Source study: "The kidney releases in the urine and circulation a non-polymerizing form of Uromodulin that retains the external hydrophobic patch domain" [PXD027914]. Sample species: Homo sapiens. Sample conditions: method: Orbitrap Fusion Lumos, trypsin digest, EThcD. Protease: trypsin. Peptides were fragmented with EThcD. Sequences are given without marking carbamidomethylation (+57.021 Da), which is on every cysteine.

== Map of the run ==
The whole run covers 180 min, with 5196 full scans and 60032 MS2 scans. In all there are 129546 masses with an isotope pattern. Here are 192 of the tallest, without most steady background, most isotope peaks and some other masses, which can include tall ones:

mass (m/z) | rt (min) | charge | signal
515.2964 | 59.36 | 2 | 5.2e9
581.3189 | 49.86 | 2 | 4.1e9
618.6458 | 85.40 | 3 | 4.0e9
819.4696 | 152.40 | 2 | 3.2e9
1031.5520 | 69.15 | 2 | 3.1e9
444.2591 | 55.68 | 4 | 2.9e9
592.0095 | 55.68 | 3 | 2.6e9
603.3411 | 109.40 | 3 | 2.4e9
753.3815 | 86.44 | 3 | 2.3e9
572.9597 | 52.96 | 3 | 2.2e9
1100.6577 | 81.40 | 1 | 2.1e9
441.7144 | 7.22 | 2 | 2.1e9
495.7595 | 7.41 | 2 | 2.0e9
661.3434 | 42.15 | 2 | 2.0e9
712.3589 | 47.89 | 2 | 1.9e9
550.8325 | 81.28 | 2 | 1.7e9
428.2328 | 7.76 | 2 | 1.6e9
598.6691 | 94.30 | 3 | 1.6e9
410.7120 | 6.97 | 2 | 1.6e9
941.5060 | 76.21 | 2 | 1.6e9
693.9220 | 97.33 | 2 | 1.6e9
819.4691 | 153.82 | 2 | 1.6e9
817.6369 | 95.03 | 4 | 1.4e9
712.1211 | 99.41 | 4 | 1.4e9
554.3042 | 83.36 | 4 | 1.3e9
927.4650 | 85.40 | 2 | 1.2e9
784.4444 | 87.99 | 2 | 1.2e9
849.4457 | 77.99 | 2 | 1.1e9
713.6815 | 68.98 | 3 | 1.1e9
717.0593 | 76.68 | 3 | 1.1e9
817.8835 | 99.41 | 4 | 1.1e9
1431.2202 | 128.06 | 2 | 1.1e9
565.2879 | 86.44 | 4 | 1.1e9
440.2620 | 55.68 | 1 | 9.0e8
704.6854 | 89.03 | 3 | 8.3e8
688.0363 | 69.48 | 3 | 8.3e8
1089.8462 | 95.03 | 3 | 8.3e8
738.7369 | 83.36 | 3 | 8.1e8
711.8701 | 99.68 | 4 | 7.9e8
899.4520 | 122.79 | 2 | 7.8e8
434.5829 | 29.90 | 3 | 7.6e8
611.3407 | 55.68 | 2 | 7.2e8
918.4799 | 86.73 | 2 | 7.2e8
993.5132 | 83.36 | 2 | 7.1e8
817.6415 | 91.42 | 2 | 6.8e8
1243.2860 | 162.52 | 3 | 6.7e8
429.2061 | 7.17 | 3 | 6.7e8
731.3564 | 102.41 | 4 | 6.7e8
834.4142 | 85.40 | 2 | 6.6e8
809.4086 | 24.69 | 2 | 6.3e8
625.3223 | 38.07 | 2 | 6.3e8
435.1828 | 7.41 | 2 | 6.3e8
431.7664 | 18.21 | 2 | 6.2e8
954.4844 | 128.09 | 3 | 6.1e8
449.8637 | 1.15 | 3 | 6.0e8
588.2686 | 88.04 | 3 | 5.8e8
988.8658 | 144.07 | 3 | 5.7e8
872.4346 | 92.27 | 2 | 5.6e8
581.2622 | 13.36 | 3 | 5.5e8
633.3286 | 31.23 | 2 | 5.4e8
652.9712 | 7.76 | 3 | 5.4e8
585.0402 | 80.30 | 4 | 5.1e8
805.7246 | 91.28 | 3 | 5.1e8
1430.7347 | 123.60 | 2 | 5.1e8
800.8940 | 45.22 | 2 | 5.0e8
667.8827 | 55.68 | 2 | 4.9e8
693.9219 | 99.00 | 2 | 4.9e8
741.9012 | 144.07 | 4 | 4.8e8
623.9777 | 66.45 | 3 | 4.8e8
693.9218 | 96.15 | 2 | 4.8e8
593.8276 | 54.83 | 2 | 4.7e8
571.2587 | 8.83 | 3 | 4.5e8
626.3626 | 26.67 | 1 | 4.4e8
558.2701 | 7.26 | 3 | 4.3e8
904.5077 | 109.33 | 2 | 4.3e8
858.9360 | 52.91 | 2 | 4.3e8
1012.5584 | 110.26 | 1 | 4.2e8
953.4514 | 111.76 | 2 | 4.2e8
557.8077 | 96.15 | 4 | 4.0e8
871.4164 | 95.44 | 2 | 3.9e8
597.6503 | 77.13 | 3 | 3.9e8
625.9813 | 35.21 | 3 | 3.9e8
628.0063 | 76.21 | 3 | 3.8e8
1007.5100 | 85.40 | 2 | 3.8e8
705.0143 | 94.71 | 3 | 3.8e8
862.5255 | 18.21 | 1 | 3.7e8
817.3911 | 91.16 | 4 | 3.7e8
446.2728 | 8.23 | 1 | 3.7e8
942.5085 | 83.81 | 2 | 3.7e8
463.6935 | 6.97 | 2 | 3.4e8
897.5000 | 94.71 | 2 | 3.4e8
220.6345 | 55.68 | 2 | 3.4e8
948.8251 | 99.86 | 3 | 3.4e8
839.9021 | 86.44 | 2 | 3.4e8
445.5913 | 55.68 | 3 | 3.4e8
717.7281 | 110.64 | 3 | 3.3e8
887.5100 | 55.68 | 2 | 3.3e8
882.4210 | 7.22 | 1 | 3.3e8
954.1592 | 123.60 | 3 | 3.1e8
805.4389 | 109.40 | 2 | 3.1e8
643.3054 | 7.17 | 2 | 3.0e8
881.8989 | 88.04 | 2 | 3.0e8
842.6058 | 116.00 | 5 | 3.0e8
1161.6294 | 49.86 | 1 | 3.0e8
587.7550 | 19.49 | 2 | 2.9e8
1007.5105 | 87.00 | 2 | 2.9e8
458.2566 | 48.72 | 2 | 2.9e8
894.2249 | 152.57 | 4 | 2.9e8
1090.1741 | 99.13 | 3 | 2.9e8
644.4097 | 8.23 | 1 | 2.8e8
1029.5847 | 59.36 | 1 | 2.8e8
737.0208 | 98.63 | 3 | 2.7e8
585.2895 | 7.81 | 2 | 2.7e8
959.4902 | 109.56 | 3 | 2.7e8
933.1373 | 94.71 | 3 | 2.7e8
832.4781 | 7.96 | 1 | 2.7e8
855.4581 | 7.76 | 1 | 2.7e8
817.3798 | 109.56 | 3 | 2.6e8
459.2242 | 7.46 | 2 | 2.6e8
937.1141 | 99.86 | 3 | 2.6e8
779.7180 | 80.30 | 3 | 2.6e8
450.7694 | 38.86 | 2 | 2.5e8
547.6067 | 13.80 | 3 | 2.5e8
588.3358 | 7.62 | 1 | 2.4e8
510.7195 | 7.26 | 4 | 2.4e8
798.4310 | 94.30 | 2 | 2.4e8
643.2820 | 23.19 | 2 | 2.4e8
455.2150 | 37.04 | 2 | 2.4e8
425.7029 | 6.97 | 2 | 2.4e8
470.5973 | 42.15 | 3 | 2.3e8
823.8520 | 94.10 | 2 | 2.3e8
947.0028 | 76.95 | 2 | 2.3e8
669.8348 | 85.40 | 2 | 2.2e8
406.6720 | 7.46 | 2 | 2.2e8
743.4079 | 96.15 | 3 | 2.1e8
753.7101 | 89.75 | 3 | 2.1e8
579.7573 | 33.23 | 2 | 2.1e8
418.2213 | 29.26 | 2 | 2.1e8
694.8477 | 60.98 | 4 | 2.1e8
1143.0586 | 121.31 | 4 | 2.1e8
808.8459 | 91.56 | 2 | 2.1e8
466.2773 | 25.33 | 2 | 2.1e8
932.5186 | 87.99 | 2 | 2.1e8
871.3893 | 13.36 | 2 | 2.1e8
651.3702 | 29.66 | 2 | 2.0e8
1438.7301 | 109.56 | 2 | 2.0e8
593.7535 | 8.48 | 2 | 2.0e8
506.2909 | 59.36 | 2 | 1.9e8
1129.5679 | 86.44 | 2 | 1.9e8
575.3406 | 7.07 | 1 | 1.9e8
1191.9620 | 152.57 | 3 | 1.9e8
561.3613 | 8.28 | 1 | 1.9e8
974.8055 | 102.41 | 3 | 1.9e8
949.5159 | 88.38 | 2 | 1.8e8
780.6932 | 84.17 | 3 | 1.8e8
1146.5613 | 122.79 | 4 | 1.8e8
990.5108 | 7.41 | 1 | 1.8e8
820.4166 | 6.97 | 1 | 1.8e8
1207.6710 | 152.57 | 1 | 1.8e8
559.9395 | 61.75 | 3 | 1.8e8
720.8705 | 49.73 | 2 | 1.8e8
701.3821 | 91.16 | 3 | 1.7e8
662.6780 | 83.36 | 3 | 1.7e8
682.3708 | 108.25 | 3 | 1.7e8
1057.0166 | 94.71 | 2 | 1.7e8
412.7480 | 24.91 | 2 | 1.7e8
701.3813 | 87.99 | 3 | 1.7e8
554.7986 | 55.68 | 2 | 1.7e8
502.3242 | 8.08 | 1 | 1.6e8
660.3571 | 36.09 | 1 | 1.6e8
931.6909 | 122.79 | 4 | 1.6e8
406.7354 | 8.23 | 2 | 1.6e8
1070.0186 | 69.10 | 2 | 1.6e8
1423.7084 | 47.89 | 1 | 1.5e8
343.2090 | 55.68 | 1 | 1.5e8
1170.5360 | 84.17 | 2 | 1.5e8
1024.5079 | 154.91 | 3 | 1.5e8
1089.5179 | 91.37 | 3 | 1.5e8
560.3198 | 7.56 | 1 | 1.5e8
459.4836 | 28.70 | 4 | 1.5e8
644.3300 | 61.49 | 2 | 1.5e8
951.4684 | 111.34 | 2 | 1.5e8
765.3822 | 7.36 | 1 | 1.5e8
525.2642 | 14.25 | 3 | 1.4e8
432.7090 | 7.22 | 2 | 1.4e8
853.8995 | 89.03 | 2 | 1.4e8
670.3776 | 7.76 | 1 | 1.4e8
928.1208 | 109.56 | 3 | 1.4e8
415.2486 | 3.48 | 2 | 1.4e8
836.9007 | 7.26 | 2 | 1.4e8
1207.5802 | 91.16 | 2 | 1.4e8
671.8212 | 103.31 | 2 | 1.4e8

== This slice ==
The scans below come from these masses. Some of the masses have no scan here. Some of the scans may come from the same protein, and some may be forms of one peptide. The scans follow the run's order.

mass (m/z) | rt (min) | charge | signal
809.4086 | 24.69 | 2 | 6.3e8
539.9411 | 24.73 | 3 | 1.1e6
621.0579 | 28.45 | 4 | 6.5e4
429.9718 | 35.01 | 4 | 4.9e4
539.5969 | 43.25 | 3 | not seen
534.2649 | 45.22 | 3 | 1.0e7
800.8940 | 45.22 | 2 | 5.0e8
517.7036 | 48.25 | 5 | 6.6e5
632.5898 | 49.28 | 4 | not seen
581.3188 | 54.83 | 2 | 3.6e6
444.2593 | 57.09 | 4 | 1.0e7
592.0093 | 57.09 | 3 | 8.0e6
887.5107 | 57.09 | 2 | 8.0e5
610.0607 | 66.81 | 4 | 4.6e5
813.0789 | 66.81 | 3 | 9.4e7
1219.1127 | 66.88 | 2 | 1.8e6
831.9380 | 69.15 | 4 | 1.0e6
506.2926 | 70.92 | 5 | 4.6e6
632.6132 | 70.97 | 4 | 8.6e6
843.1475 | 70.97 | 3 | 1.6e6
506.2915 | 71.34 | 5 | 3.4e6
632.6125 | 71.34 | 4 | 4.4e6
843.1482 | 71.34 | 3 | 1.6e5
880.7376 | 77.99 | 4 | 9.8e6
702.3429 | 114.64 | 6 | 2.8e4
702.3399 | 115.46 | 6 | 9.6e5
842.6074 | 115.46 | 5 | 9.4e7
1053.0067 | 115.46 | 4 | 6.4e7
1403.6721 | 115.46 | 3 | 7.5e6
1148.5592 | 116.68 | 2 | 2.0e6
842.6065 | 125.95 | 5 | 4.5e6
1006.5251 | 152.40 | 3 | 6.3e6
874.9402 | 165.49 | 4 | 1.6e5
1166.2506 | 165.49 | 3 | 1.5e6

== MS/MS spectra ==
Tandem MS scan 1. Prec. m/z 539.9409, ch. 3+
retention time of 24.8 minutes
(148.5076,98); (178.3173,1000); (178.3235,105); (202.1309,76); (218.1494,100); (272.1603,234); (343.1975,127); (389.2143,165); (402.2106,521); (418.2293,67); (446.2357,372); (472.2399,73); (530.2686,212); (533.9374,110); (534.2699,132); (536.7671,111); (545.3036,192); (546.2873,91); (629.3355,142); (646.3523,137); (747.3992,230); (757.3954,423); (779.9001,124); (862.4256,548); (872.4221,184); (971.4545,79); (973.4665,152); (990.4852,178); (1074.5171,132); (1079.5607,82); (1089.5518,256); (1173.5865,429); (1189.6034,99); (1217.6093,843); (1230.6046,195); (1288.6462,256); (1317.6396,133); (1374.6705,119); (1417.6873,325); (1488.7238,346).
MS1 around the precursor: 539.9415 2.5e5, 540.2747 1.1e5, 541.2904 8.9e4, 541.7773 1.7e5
Fragment matches: y2 +AK at 218.1494, y4 +AE at 418.2293, y5 +Q at 546.2873, y11 at 1189.6034, z2 +AK at 202.1309, z4 +AE at 402.2106, z5 +Q at 530.2686, z7 +QV at 757.3954, z8 +D at 872.4221, z10 +TT at 1074.5171, z11 +V at 1173.5865, z12 +G at 1230.6046, z13 +S at 1317.6396, z14 +G at 1374.6705, b10 at 973.4665, c4 at 389.2143, c5 +G at 446.2357, c6 +V at 545.3036, c7 +T at 646.3523, c8 +T at 747.3992, c9 +D at 862.4256, c10 +Q at 990.4852, c11 +V at 1089.5518, c12 +Q at 1217.6093, c13 +A at 1288.6462, c14 +E at 1417.6873, c15 +A at 1488.7238, y10-H2O 2+ at 536.7671, precursor-H2O 3+ at 533.9374, precursor-NH3 3+ at 534.2699
Suggested sequence: QVGSGVTTDQVQAEAK (prob. 0.99)

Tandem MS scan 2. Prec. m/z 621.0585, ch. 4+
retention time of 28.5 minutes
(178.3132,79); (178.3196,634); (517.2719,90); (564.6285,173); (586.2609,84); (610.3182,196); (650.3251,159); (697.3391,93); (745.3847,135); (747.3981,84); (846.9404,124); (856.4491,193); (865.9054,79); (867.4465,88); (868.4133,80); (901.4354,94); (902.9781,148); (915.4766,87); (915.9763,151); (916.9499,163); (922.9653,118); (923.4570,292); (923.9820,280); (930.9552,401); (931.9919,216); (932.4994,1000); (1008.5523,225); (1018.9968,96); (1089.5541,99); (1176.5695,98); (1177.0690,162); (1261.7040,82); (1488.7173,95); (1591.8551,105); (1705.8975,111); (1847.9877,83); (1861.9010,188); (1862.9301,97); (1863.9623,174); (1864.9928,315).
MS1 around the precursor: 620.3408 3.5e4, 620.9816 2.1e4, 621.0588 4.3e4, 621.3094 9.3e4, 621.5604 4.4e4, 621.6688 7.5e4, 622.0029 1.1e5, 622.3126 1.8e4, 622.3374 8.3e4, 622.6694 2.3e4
Against scan 1, the neutral mass is about 863.40 Da heavier. Recurring here: scan 1's c8, c11 and c15.
Fragment matches: y23 2+ at 1177.0690, z6 at 650.3251, z13 2+ at 697.3391, z16 2+ +DQV at 868.4133, z19 2+ +VTT at 1018.9968, c8 at 747.3981, c11 +DQV at 1089.5541, c15 at 1488.7173, c18 2+ +KES at 916.9499, c23 2+ at 1176.5695
Suggested sequence: QVGSGVTTDQVQAEAKESGPTTYK (prob. 0.90)

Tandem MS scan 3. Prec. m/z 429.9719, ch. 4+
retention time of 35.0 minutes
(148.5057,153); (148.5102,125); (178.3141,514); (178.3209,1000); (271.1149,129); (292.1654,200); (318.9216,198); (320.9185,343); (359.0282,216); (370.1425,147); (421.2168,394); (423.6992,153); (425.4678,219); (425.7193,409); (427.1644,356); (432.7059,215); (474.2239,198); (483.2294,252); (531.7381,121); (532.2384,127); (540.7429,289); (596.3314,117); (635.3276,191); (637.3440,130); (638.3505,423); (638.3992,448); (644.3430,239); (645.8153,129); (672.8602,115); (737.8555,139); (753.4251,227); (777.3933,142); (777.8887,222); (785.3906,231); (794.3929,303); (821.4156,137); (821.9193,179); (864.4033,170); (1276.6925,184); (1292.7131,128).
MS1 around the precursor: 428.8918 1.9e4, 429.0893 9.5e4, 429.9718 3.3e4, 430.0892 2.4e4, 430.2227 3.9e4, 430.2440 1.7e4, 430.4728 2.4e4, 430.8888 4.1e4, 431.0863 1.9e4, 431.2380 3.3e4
Fragment matches: y14 2+ at 785.3906, z6 at 638.3992, z7 +D at 753.4251, z11 2+ at 596.3314, z12 +T at 1292.7131, z14 2+ +TC at 777.3933, b9 2+ at 532.2384, c7 at 864.4033, c7 2+ at 432.7059, c8 2+ +T at 483.2294, c9 2+ +D at 540.7429, c11 2+ +LP at 645.8153, c13 2+ +SP at 737.8555, c14 2+ +L at 794.3929, precursor-H2O 4+ at 425.4678, precursor-NH3 4+ at 425.7193, z14 2+ iso1 at 777.8887
Suggested sequence: FTCTVTHTDLPSPLK (prob. 0.99)

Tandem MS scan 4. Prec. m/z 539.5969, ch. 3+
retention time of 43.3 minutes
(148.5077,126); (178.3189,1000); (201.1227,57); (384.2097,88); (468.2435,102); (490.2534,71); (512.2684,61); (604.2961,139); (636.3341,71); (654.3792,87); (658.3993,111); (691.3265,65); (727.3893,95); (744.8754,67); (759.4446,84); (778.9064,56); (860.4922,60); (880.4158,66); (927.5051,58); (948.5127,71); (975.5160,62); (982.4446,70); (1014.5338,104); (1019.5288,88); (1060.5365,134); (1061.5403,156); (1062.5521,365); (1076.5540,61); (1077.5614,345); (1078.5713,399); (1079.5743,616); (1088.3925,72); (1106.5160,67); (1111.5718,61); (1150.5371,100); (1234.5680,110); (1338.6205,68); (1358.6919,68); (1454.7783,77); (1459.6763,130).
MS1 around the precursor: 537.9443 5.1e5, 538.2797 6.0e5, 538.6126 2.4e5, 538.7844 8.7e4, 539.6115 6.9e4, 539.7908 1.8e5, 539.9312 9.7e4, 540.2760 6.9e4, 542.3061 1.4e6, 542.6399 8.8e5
Fragment matches: z4 at 384.2097, z5 +Q at 512.2684, z9 at 982.4446, z11 +AP at 1150.5371, z13 +TS at 1338.6205, c4 at 468.2435, c6 +AP at 636.3341, c8 +M(+15.99)P at 880.4158, c10 +EP at 1106.5160, c11 +Q at 1234.5680, c14 +APG at 1459.6763
Suggested sequence: YVTSAPM(+15.99)PEPQAPGR (prob. 0.99)

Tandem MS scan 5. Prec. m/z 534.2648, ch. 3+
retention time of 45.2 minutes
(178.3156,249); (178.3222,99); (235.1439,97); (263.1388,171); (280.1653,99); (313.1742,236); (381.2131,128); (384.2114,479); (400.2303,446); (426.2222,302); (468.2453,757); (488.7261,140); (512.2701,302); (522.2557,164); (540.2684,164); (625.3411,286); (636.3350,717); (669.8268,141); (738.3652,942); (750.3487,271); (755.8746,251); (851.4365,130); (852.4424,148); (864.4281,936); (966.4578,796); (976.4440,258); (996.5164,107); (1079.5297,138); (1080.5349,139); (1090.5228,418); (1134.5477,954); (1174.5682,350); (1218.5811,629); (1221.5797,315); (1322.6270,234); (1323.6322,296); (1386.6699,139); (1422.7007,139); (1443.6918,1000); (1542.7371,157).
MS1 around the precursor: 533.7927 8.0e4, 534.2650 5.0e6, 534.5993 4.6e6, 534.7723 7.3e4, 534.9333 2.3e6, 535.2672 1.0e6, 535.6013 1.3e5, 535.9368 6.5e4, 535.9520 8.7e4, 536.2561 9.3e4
Compared with scan 4, the neutral mass is about 16.00 Da lighter. The peaks in common include scan 4's c4, c6, z4 and z5. Shifted by that mass: that scan's c8 to 864.4281, c10 to 1090.5228, c11 to 1218.5811, c14 to 1443.6918, z9 to 966.4578.
Fragment matches: y4 at 400.2303, y6 +PQ at 625.3411, y8 +PE at 851.4365, y8 2+ at 426.2222, y10 +PM at 1079.5297, y10 2+ at 540.2684, y13 2+ +TSA at 669.8268, z3 +PGR at 313.1742, z4 +A at 384.2114, z5 +Q at 512.2701, z7 +EP at 738.3652, z9 +MP at 966.4578, z11 +AP at 1134.5477, z12 +S at 1221.5797, z13 +T at 1322.6270, b2 +YV at 263.1388, b5 +TSA at 522.2557, b7 +PM at 750.3487, b9 +PE at 976.4440, c2 +YV at 280.1653, c3 +T at 381.2131, c4 +S at 468.2453, c6 +AP at 636.3350, c8 +MP at 864.4281, c10 +EP at 1090.5228, c11 +Q at 1218.5811, c13 +AP at 1386.6699, c14 +G at 1443.6918, z13+H at 1323.6322, z14+H at 1422.7007, a2 at 235.1439, y10 iso1 at 1080.5349
Suggested sequence: YVTSAPMPEPQAPGR (prob. 0.99)

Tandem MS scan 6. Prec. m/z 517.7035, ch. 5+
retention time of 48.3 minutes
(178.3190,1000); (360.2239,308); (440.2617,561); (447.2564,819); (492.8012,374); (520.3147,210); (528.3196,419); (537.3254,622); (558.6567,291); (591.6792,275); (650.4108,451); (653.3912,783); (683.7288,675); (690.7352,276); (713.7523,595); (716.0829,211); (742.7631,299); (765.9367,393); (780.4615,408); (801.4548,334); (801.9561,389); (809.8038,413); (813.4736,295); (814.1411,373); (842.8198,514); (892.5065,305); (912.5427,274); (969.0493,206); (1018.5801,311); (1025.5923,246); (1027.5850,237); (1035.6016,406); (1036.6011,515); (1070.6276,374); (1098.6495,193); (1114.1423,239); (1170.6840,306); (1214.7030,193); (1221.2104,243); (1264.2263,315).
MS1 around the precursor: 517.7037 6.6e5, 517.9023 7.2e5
Fragment matches: y4 at 440.2617, z5 at 537.3254, z6 +L at 650.4108, z7 +Y at 813.4736, z8 +V at 912.5427, z13 2+ at 765.9367, z14 2+ +A at 801.4548, z19 3+ at 713.7523, z20 3+ +S at 742.7631, z22 3+ +TI at 814.1411, c3 +QTI at 360.2239, c4 +S at 447.2564, c9 2+ at 492.8012, c10 2+ +A at 528.3196, c12 2+ +LH at 653.3912, c14 3+ +RP at 520.3147, c15 3+ +D at 558.6567, c16 3+ +V at 591.6792, c18 3+ +YL at 683.7288, c22 3+ at 809.8038, z14 2+ iso1 at 801.9561
Suggested sequence: QTISRPKGVALHRPDVYLLPPAR (prob. 0.99)

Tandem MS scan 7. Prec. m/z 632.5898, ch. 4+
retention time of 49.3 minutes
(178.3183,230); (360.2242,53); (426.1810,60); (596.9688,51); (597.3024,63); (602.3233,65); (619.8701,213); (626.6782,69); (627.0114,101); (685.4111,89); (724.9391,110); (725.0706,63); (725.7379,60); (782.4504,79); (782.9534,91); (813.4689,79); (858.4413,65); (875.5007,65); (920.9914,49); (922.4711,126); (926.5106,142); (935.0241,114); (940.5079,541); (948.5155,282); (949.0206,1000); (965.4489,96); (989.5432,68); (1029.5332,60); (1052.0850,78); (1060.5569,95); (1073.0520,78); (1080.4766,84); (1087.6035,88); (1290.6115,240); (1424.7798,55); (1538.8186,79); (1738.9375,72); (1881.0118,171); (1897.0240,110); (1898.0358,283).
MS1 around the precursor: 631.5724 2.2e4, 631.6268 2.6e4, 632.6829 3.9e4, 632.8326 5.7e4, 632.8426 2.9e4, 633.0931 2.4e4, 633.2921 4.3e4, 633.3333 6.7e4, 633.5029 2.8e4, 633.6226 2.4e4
Fragment matches: z6 at 685.4111, z7 +Q at 813.4689, z11 2+ at 619.8701, z13 2+ +LP at 724.9391, z14 2+ +D at 782.4504, z19 2+ at 1052.0850, c3 +FTC at 426.1810, c8 at 965.4489, c9 +D at 1080.4766, c11 +LP at 1290.6115, c15 2+ at 858.4413, c16 2+ +Q at 922.4711, c18 2+ +TI at 1029.5332, c19 2+ +S at 1073.0520, z14 2+ iso1 at 782.9534
Suggested sequence: FTCTVTHTDLPSPLKQTISRPK (prob. 0.90)

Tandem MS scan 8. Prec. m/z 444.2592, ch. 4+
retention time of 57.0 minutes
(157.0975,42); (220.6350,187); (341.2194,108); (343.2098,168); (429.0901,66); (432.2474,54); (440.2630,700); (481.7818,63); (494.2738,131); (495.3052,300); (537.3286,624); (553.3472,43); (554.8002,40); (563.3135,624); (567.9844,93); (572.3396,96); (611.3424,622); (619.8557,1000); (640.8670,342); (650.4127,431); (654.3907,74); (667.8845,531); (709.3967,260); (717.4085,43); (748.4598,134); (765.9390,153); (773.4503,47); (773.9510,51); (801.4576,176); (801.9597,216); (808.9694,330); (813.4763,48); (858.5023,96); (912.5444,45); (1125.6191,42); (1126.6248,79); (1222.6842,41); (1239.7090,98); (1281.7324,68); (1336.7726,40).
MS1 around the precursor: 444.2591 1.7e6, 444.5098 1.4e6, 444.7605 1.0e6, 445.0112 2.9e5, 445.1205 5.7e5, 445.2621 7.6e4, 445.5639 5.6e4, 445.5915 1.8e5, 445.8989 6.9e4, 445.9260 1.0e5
Against scan 6, the neutral mass is about 810.47 Da lighter. Recurring here: that scan's y4, z5, z6, z7, z8, z13 2+ and z14 2+.
Fragment matches: y3 +PAR at 343.2098, y4 +P at 440.2630, y4 2+ at 220.6350, y5 +L at 553.3472, y12 2+ at 717.4085, y13 2+ +L at 773.9510, z5 at 537.3286, z6 +L at 650.4127, z7 +Y at 813.4763, z8 +V at 912.5444, z11 2+ +RPD at 640.8670, z12 2+ +H at 709.3967, z13 2+ +L at 765.9390, z14 2+ +A at 801.4576, b2 +GV at 157.0975, b4 +AL at 341.2194, b10 2+ at 554.8002, b11 2+ +L at 611.3424, b12 2+ +L at 667.8845, c5 at 495.3052, c7 +RP at 748.4598, c8 2+ +D at 432.2474, c9 2+ +V at 481.7818, c10 +Y at 1125.6191, c10 2+ at 563.3135, c11 2+ +L at 619.8557, c14 2+ +LPP at 773.4503, c15 2+ +A at 808.9694, z11+H at 1281.7324, z14 2+ iso1 at 801.9597
Suggested sequence: GVALHRPDVYLLPPAR (prob. 0.99)

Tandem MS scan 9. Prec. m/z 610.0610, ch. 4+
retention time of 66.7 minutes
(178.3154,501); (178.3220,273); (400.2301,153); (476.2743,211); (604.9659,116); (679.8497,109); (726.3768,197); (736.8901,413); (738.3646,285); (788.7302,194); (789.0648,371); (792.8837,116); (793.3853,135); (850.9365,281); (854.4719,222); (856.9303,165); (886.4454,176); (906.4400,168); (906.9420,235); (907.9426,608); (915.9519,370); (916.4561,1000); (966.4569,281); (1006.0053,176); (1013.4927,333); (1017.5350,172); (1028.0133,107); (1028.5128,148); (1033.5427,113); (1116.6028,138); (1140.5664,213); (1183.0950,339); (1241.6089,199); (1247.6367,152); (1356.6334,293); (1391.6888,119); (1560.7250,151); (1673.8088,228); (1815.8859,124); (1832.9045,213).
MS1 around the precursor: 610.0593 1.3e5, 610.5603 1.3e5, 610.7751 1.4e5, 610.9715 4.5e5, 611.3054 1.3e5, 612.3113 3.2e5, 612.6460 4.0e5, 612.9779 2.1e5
Relative to scan 5, this peptide measures about 836.44 Da heavier. The peaks in common include that scan's y4, z7 and z9. Shifted by that mass: scan 5's c2 to 1116.6028 (c10 here).
Fragment matches: y4 at 400.2301, z7 at 738.3646, z9 +MP at 966.4569, z15 2+ at 792.8837, z16 2+ +K at 856.9303, z19 2+ +SPE at 1013.4927, z22 3+ +QPL at 788.7302, b13 2+ at 679.8497, b17 2+ at 906.9420, c7 at 726.3768, c8 +K at 854.4719, c9 +Y at 1017.5350, c10 +V at 1116.6028, c14 2+ at 736.8901, c16 2+ +MP at 850.9365, c19 2+ +EPQ at 1028.0133, c22 2+ +APG at 1140.5664, z22 3+ iso1 at 789.0648, z15 2+ iso1 at 793.3853, c19 2+ iso1 at 1028.5128
Suggested sequence: GQPLSPEKYVTSAPMPEPQAPGR (prob. 0.99)

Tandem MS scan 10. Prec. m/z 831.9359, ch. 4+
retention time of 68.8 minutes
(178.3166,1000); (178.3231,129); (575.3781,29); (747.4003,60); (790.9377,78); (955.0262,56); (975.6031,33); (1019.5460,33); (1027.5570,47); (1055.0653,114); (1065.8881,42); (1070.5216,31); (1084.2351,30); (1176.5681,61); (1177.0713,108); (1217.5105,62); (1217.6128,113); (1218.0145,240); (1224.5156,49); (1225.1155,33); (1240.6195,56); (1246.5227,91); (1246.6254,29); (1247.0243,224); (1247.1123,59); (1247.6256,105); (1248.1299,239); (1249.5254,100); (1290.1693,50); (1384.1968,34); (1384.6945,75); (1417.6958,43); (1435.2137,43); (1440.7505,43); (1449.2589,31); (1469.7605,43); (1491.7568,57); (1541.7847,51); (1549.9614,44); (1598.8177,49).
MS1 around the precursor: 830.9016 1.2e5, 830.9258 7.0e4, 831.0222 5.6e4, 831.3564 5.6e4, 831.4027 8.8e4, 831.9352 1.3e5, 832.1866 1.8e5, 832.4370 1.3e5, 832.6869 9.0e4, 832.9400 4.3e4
Relative to scan 2, the neutral mass is about 843.51 Da heavier. Recurring here: that scan's c8 and c23 2+. Moved by the same mass, divided by the ion's charge: that scan's z19 2+ to 1440.7505 (z27 2+ here).
Fragment matches: y5 at 575.3781, y19 2+ at 1027.5570, z15 2+ at 790.9377, z18 2+ +AKE at 955.0262, z19 2+ +E at 1019.5460, z20 2+ +A at 1055.0653, z27 2+ at 1440.7505, c8 at 747.4003, c12 at 1217.6128, c14 +AE at 1417.6958, c23 2+ at 1176.5681, c24 2+ +K at 1240.6195, c27 2+ +VTS at 1384.1968, c30 2+ +TLT at 1541.7847, c31 3+ +I at 1065.8881, c23 2+ iso1 at 1177.0713, c27 2+ iso1 at 1384.6945
Suggested sequence: QVGSGVTTDQVQAEAKESGPTTYKVTSTLTIK (prob. 0.90)

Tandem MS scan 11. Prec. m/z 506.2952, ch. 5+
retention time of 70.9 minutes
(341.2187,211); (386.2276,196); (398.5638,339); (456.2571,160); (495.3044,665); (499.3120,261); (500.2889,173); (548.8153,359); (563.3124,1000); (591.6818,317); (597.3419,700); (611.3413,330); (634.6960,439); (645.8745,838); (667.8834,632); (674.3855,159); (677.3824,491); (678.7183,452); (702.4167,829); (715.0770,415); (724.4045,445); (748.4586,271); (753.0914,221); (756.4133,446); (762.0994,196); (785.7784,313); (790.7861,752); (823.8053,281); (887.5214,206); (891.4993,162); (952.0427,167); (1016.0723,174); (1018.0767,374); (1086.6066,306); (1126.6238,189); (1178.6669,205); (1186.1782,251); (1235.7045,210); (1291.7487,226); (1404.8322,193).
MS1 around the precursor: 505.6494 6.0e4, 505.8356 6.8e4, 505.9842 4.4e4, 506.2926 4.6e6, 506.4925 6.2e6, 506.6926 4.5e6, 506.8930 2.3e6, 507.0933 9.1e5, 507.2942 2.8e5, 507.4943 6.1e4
Against scan 8, the neutral mass is about 753.43 Da heavier. Recurring here: that scan's b4, b11 2+, b12 2+, c5, c7 and c10 2+. Moved by the same mass, divided by the ion's charge: scan 8's y4 2+ to 597.3419 (y10 2+ here).
Fragment matches: y8 2+ at 500.2889, y9 2+ +P at 548.8153, y10 2+ +P at 597.3419, y10 3+ at 398.5638, y20 2+ at 1186.1782, y21 2+ +V at 1235.7045, z3 +NLR at 386.2276, z4 +L at 499.3120, z6 +EQ at 756.4133, z11 2+ at 645.8745, z12 2+ +L at 702.4167, z17 3+ at 678.7183, z18 3+ +H at 724.4045, z19 3+ +L at 762.0994, z20 3+ +A at 785.7784, b4 at 341.2187, b11 2+ at 611.3413, b12 2+ +L at 667.8834, c5 at 495.3044, c7 +RP at 748.4586, c10 2+ +DVY at 563.3124, c16 3+ at 591.6818, c17 3+ +E at 634.6960, c18 3+ +Q at 677.3824, c19 3+ +L at 715.0770, c20 3+ +N at 753.0914, c21 3+ +L at 790.7861, y7-NH3 2+ at 456.2571, z10+H at 1178.6669, z11+H at 1291.7487, z12+H at 1404.8322
Suggested sequence: GVALHRPDVYLLPPAREQLNLR (prob. 0.90)

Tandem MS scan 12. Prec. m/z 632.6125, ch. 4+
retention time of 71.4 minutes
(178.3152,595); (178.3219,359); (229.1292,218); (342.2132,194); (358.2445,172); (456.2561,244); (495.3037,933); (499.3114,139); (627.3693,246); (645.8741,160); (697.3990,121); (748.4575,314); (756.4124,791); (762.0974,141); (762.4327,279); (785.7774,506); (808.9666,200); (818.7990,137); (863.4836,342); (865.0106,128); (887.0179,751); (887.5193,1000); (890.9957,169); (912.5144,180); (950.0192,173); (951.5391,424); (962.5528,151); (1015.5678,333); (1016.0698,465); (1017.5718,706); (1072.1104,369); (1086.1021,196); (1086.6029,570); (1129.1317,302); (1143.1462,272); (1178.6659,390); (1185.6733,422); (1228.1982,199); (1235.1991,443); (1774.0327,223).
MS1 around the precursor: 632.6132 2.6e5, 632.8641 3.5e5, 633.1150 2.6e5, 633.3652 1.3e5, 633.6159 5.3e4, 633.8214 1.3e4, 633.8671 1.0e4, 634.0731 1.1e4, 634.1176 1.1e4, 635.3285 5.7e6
The same neutral mass as scan 11, in a different charge state and at about the same time. Shared peaks include scan 11's c5, c7, z4, z6, z11 2+, z19 3+ and z20 3+.
Fragment matches: z4 at 499.3114, z5 +Q at 627.3693, z6 +E at 756.4124, z7 +R at 912.5144, z11 2+ at 645.8741, z15 2+ at 890.9957, z17 2+ +RP at 1017.5718, z18 2+ +H at 1086.1021, z19 3+ +L at 762.0974, z20 3+ +A at 785.7774, z21 3+ +V at 818.7990, c4 at 358.2445, c5 +H at 495.3037, c7 +RP at 748.4575, c8 +D at 863.4836, c9 +V at 962.5528, c15 2+ at 808.9666, c16 2+ +R at 887.0179, c17 2+ +E at 951.5391, c18 2+ +Q at 1015.5678, c19 2+ +L at 1072.1104, c20 2+ +N at 1129.1317, c21 2+ +L at 1185.6733, y7-NH3 2+ at 456.2561, z10+H at 1178.6659, z19 3+ iso1 at 762.4327, c16 2+ iso1 at 887.5193, c18 2+ iso1 at 1016.0698
Suggested sequence: GVALHRPDVYLLPPAREQLNLR (prob. 0.99)

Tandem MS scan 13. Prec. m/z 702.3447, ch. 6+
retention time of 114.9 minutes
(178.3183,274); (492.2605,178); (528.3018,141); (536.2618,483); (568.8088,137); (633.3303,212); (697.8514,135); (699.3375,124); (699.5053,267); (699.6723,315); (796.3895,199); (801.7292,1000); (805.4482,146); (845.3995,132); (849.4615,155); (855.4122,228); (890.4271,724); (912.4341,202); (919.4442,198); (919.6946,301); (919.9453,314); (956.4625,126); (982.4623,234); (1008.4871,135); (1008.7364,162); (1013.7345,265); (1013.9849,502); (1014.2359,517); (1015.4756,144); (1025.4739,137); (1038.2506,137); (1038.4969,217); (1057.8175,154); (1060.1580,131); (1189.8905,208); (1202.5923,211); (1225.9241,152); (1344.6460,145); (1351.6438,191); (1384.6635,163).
Fragment matches: y9 2+ at 528.3018, y21 3+ at 801.7292, z21 3+ at 796.3895, z25 3+ at 982.4623, z26 3+ +E at 1025.4739, c4 at 536.2618, c7 +SIL at 849.4615, c10 2+ +TVS at 568.8088, c11 2+ +E at 633.3303, c12 2+ +E at 697.8514, c14 2+ +EW at 855.4122, c15 2+ +N at 912.4341, c27 3+ at 1057.8175, precursor-H2O 6+ at 699.3375, precursor-NH3 6+ at 699.5053, precursor-NH3 6+ iso1 at 699.6723
Suggested sequence: YFAHSILTVSEEEWNTGETYTCVVAHEALPNRVTER (prob. 0.60)

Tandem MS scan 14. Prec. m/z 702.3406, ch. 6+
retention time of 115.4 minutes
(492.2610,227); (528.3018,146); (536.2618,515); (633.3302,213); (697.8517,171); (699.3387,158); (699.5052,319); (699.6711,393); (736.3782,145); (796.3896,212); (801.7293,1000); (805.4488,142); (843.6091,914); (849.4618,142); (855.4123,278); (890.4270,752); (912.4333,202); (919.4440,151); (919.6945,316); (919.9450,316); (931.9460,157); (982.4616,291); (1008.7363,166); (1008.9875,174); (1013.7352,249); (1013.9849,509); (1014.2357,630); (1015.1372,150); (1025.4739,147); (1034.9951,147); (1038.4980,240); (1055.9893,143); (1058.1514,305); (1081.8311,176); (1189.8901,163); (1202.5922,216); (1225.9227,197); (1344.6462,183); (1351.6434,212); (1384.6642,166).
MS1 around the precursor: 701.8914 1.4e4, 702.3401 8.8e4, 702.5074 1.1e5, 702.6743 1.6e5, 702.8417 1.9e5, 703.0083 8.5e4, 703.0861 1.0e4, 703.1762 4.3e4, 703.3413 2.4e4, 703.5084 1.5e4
Fragment matches: y9 2+ at 528.3018, y21 3+ at 801.7293, z21 3+ at 796.3896, z25 3+ at 982.4616, z26 3+ +E at 1025.4739, c4 at 536.2618, c6 +SI at 736.3782, c7 +L at 849.4618, c11 2+ at 633.3302, c12 2+ +E at 697.8517, c14 2+ +EW at 855.4123, c15 2+ +N at 912.4333, c18 2+ +TGE at 1055.9893, precursor-H2O 6+ at 699.3387, precursor-NH3 6+ at 699.5052, precursor-NH3 6+ iso1 at 699.6711
Suggested sequence: YFAHSILTVSEEEWNTGETYTCVVAHEALPNRVTER (prob. 0.90)

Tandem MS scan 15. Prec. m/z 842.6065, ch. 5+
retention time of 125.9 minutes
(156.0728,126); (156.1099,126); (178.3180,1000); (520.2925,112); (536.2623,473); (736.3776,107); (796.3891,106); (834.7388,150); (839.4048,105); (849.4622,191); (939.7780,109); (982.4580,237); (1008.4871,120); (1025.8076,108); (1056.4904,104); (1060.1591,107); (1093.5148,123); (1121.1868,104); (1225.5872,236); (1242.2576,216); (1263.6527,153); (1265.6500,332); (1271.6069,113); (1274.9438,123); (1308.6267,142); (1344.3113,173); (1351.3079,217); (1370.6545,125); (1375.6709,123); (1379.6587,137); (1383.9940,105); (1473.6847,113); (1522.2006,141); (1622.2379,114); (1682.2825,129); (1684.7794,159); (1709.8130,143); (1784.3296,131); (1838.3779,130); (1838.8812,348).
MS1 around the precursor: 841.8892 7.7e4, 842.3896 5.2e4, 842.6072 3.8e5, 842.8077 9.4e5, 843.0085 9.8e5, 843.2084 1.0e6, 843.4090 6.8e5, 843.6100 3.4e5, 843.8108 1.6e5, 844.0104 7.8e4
Same neutral mass as scan 14, at another charge, but 10 min later. Shared peaks include scan 14's c4, c6, c7, z21 3+ and z25 3+.
Fragment matches: z9 2+ at 520.2925, z21 3+ at 796.3891, z25 3+ at 982.4580, z29 3+ at 1121.1868, z32 3+ +SIL at 1225.5872, c4 at 536.2623, c6 +SI at 736.3776, c7 +L at 849.4622, c11 at 1265.6500, c14 +EEW at 1709.8130, c35 3+ at 1351.3079
Suggested sequence: YFAHSILTVSEEEWNTGETYTCVVAHEALPNRVTER (prob. 0.60)

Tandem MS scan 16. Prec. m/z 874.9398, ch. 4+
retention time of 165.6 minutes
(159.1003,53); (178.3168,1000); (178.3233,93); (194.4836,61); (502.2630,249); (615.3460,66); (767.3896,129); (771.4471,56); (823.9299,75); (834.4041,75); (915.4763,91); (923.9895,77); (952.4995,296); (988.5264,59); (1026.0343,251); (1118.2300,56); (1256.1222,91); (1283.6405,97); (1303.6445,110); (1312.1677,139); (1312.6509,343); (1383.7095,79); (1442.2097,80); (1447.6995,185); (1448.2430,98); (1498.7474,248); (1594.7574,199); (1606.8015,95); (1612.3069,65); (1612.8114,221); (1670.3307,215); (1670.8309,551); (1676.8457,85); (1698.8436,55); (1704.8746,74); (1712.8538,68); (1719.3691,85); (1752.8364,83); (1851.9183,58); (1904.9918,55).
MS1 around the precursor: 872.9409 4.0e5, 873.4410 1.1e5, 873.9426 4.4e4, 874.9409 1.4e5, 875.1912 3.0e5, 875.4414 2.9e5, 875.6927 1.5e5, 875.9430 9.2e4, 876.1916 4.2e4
Fragment matches: y14 2+ at 834.4041, z1 +R at 159.1003, z12 at 1447.6995, z13 +F at 1594.7574, z15 +TG at 1752.8364, z22 2+ at 1256.1222, z25 2+ +RES at 1442.2097, z26 2+ +L at 1498.7474, z28 2+ +LN at 1612.3069, b16 2+ at 915.4763, c4 at 502.2630, c5 +L at 615.3460, c6 +R at 771.4471, c13 2+ at 767.3896, c14 2+ +L at 823.9299, c16 2+ +VT at 923.9895, c17 2+ +G at 952.4995, c18 2+ +F at 1026.0343, c25 2+ at 1383.7095, c29 2+ at 1670.3307, b14-NH3 at 1612.8114, c29 2+ iso1 at 1670.8309
Suggested sequence: EQLNLRESATITCLVTGFSPADVFVQWMQR (prob. 0.90)

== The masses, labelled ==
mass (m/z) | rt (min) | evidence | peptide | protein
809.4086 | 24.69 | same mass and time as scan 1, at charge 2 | QVGSGVTTDQVQAEAK | IGHM (or a close relative)
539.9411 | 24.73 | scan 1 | QVGSGVTTDQVQAEAK | IGHM (or a close relative)
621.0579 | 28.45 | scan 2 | QVGSGVTTDQVQAEAKESGPTTYK | IGHM (or a close relative)
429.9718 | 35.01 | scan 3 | FTCTVTHTDLPSPLK | IGHM (or a close relative)
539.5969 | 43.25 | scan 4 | YVTSAPM(+15.99)PEPQAPGR | IGHM (or a close relative)
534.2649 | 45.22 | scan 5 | YVTSAPMPEPQAPGR | IGHM (or a close relative)
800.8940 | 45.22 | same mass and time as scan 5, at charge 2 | YVTSAPMPEPQAPGR | IGHM (or a close relative)
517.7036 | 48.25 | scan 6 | QTISRPKGVALHRPDVYLLPPAR | IGHM (or a close relative)
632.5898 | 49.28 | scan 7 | FTCTVTHTDLPSPLKQTISRPK | IGHM (or a close relative)
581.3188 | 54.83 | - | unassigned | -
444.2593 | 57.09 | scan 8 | GVALHRPDVYLLPPAR | IGHM (or a close relative)
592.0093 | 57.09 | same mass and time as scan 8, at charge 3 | GVALHRPDVYLLPPAR | IGHM (or a close relative)
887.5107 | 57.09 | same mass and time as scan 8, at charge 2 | GVALHRPDVYLLPPAR | IGHM (or a close relative)
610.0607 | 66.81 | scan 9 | GQPLSPEKYVTSAPMPEPQAPGR | IGHM
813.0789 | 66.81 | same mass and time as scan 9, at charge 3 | GQPLSPEKYVTSAPMPEPQAPGR | IGHM
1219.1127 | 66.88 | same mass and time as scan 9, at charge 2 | GQPLSPEKYVTSAPMPEPQAPGR | IGHM
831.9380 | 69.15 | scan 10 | QVGSGVTTDQVQAEAKESGPTTYKVTSTLTIK | IGHM (or a close relative)
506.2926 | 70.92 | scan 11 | GVALHRPDVYLLPPAREQLNLR | IGHM (or a close relative)
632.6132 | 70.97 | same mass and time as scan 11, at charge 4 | GVALHRPDVYLLPPAREQLNLR | IGHM (or a close relative)
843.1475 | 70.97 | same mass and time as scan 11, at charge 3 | GVALHRPDVYLLPPAREQLNLR | IGHM (or a close relative)
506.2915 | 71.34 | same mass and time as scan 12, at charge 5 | GVALHRPDVYLLPPAREQLNLR | IGHM (or a close relative)
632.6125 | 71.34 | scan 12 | GVALHRPDVYLLPPAREQLNLR | IGHM (or a close relative)
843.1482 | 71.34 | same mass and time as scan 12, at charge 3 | GVALHRPDVYLLPPAREQLNLR | IGHM (or a close relative)
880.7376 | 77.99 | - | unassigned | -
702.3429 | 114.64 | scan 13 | YFAHSILTVSEEEWNTGETYTCVVAHEALPNRVTER (uncertain) | IGHM, if the peptide is right
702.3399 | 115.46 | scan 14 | YFAHSILTVSEEEWNTGETYTCVVAHEALPNRVTER | IGHM
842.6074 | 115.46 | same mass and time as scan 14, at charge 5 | YFAHSILTVSEEEWNTGETYTCVVAHEALPNRVTER | IGHM
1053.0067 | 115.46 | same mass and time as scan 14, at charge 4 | YFAHSILTVSEEEWNTGETYTCVVAHEALPNRVTER | IGHM
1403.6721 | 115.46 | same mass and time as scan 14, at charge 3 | YFAHSILTVSEEEWNTGETYTCVVAHEALPNRVTER | IGHM
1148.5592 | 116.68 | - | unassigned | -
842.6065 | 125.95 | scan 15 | YFAHSILTVSEEEWNTGETYTCVVAHEALPNRVTER (uncertain) | IGHM, if the peptide is right
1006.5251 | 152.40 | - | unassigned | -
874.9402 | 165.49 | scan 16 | EQLNLRESATITCLVTGFSPADVFVQWMQR | IGHM (or a close relative)
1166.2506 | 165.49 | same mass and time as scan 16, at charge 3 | EQLNLRESATITCLVTGFSPADVFVQWMQR | IGHM (or a close relative)

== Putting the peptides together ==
- Scans 1, 2, 3, 4, 5, 6, 7, 8, 9, 10, 11, 12, 14 and 16: 12 peptides of Immunoglobulin heavy constant mu (IGHM, P01871). These scans cover residues 154-185 and 301-427 of its 474 residues. 10 of the peptides could also come from a close relative. Scans 13 and 15 may belong here too.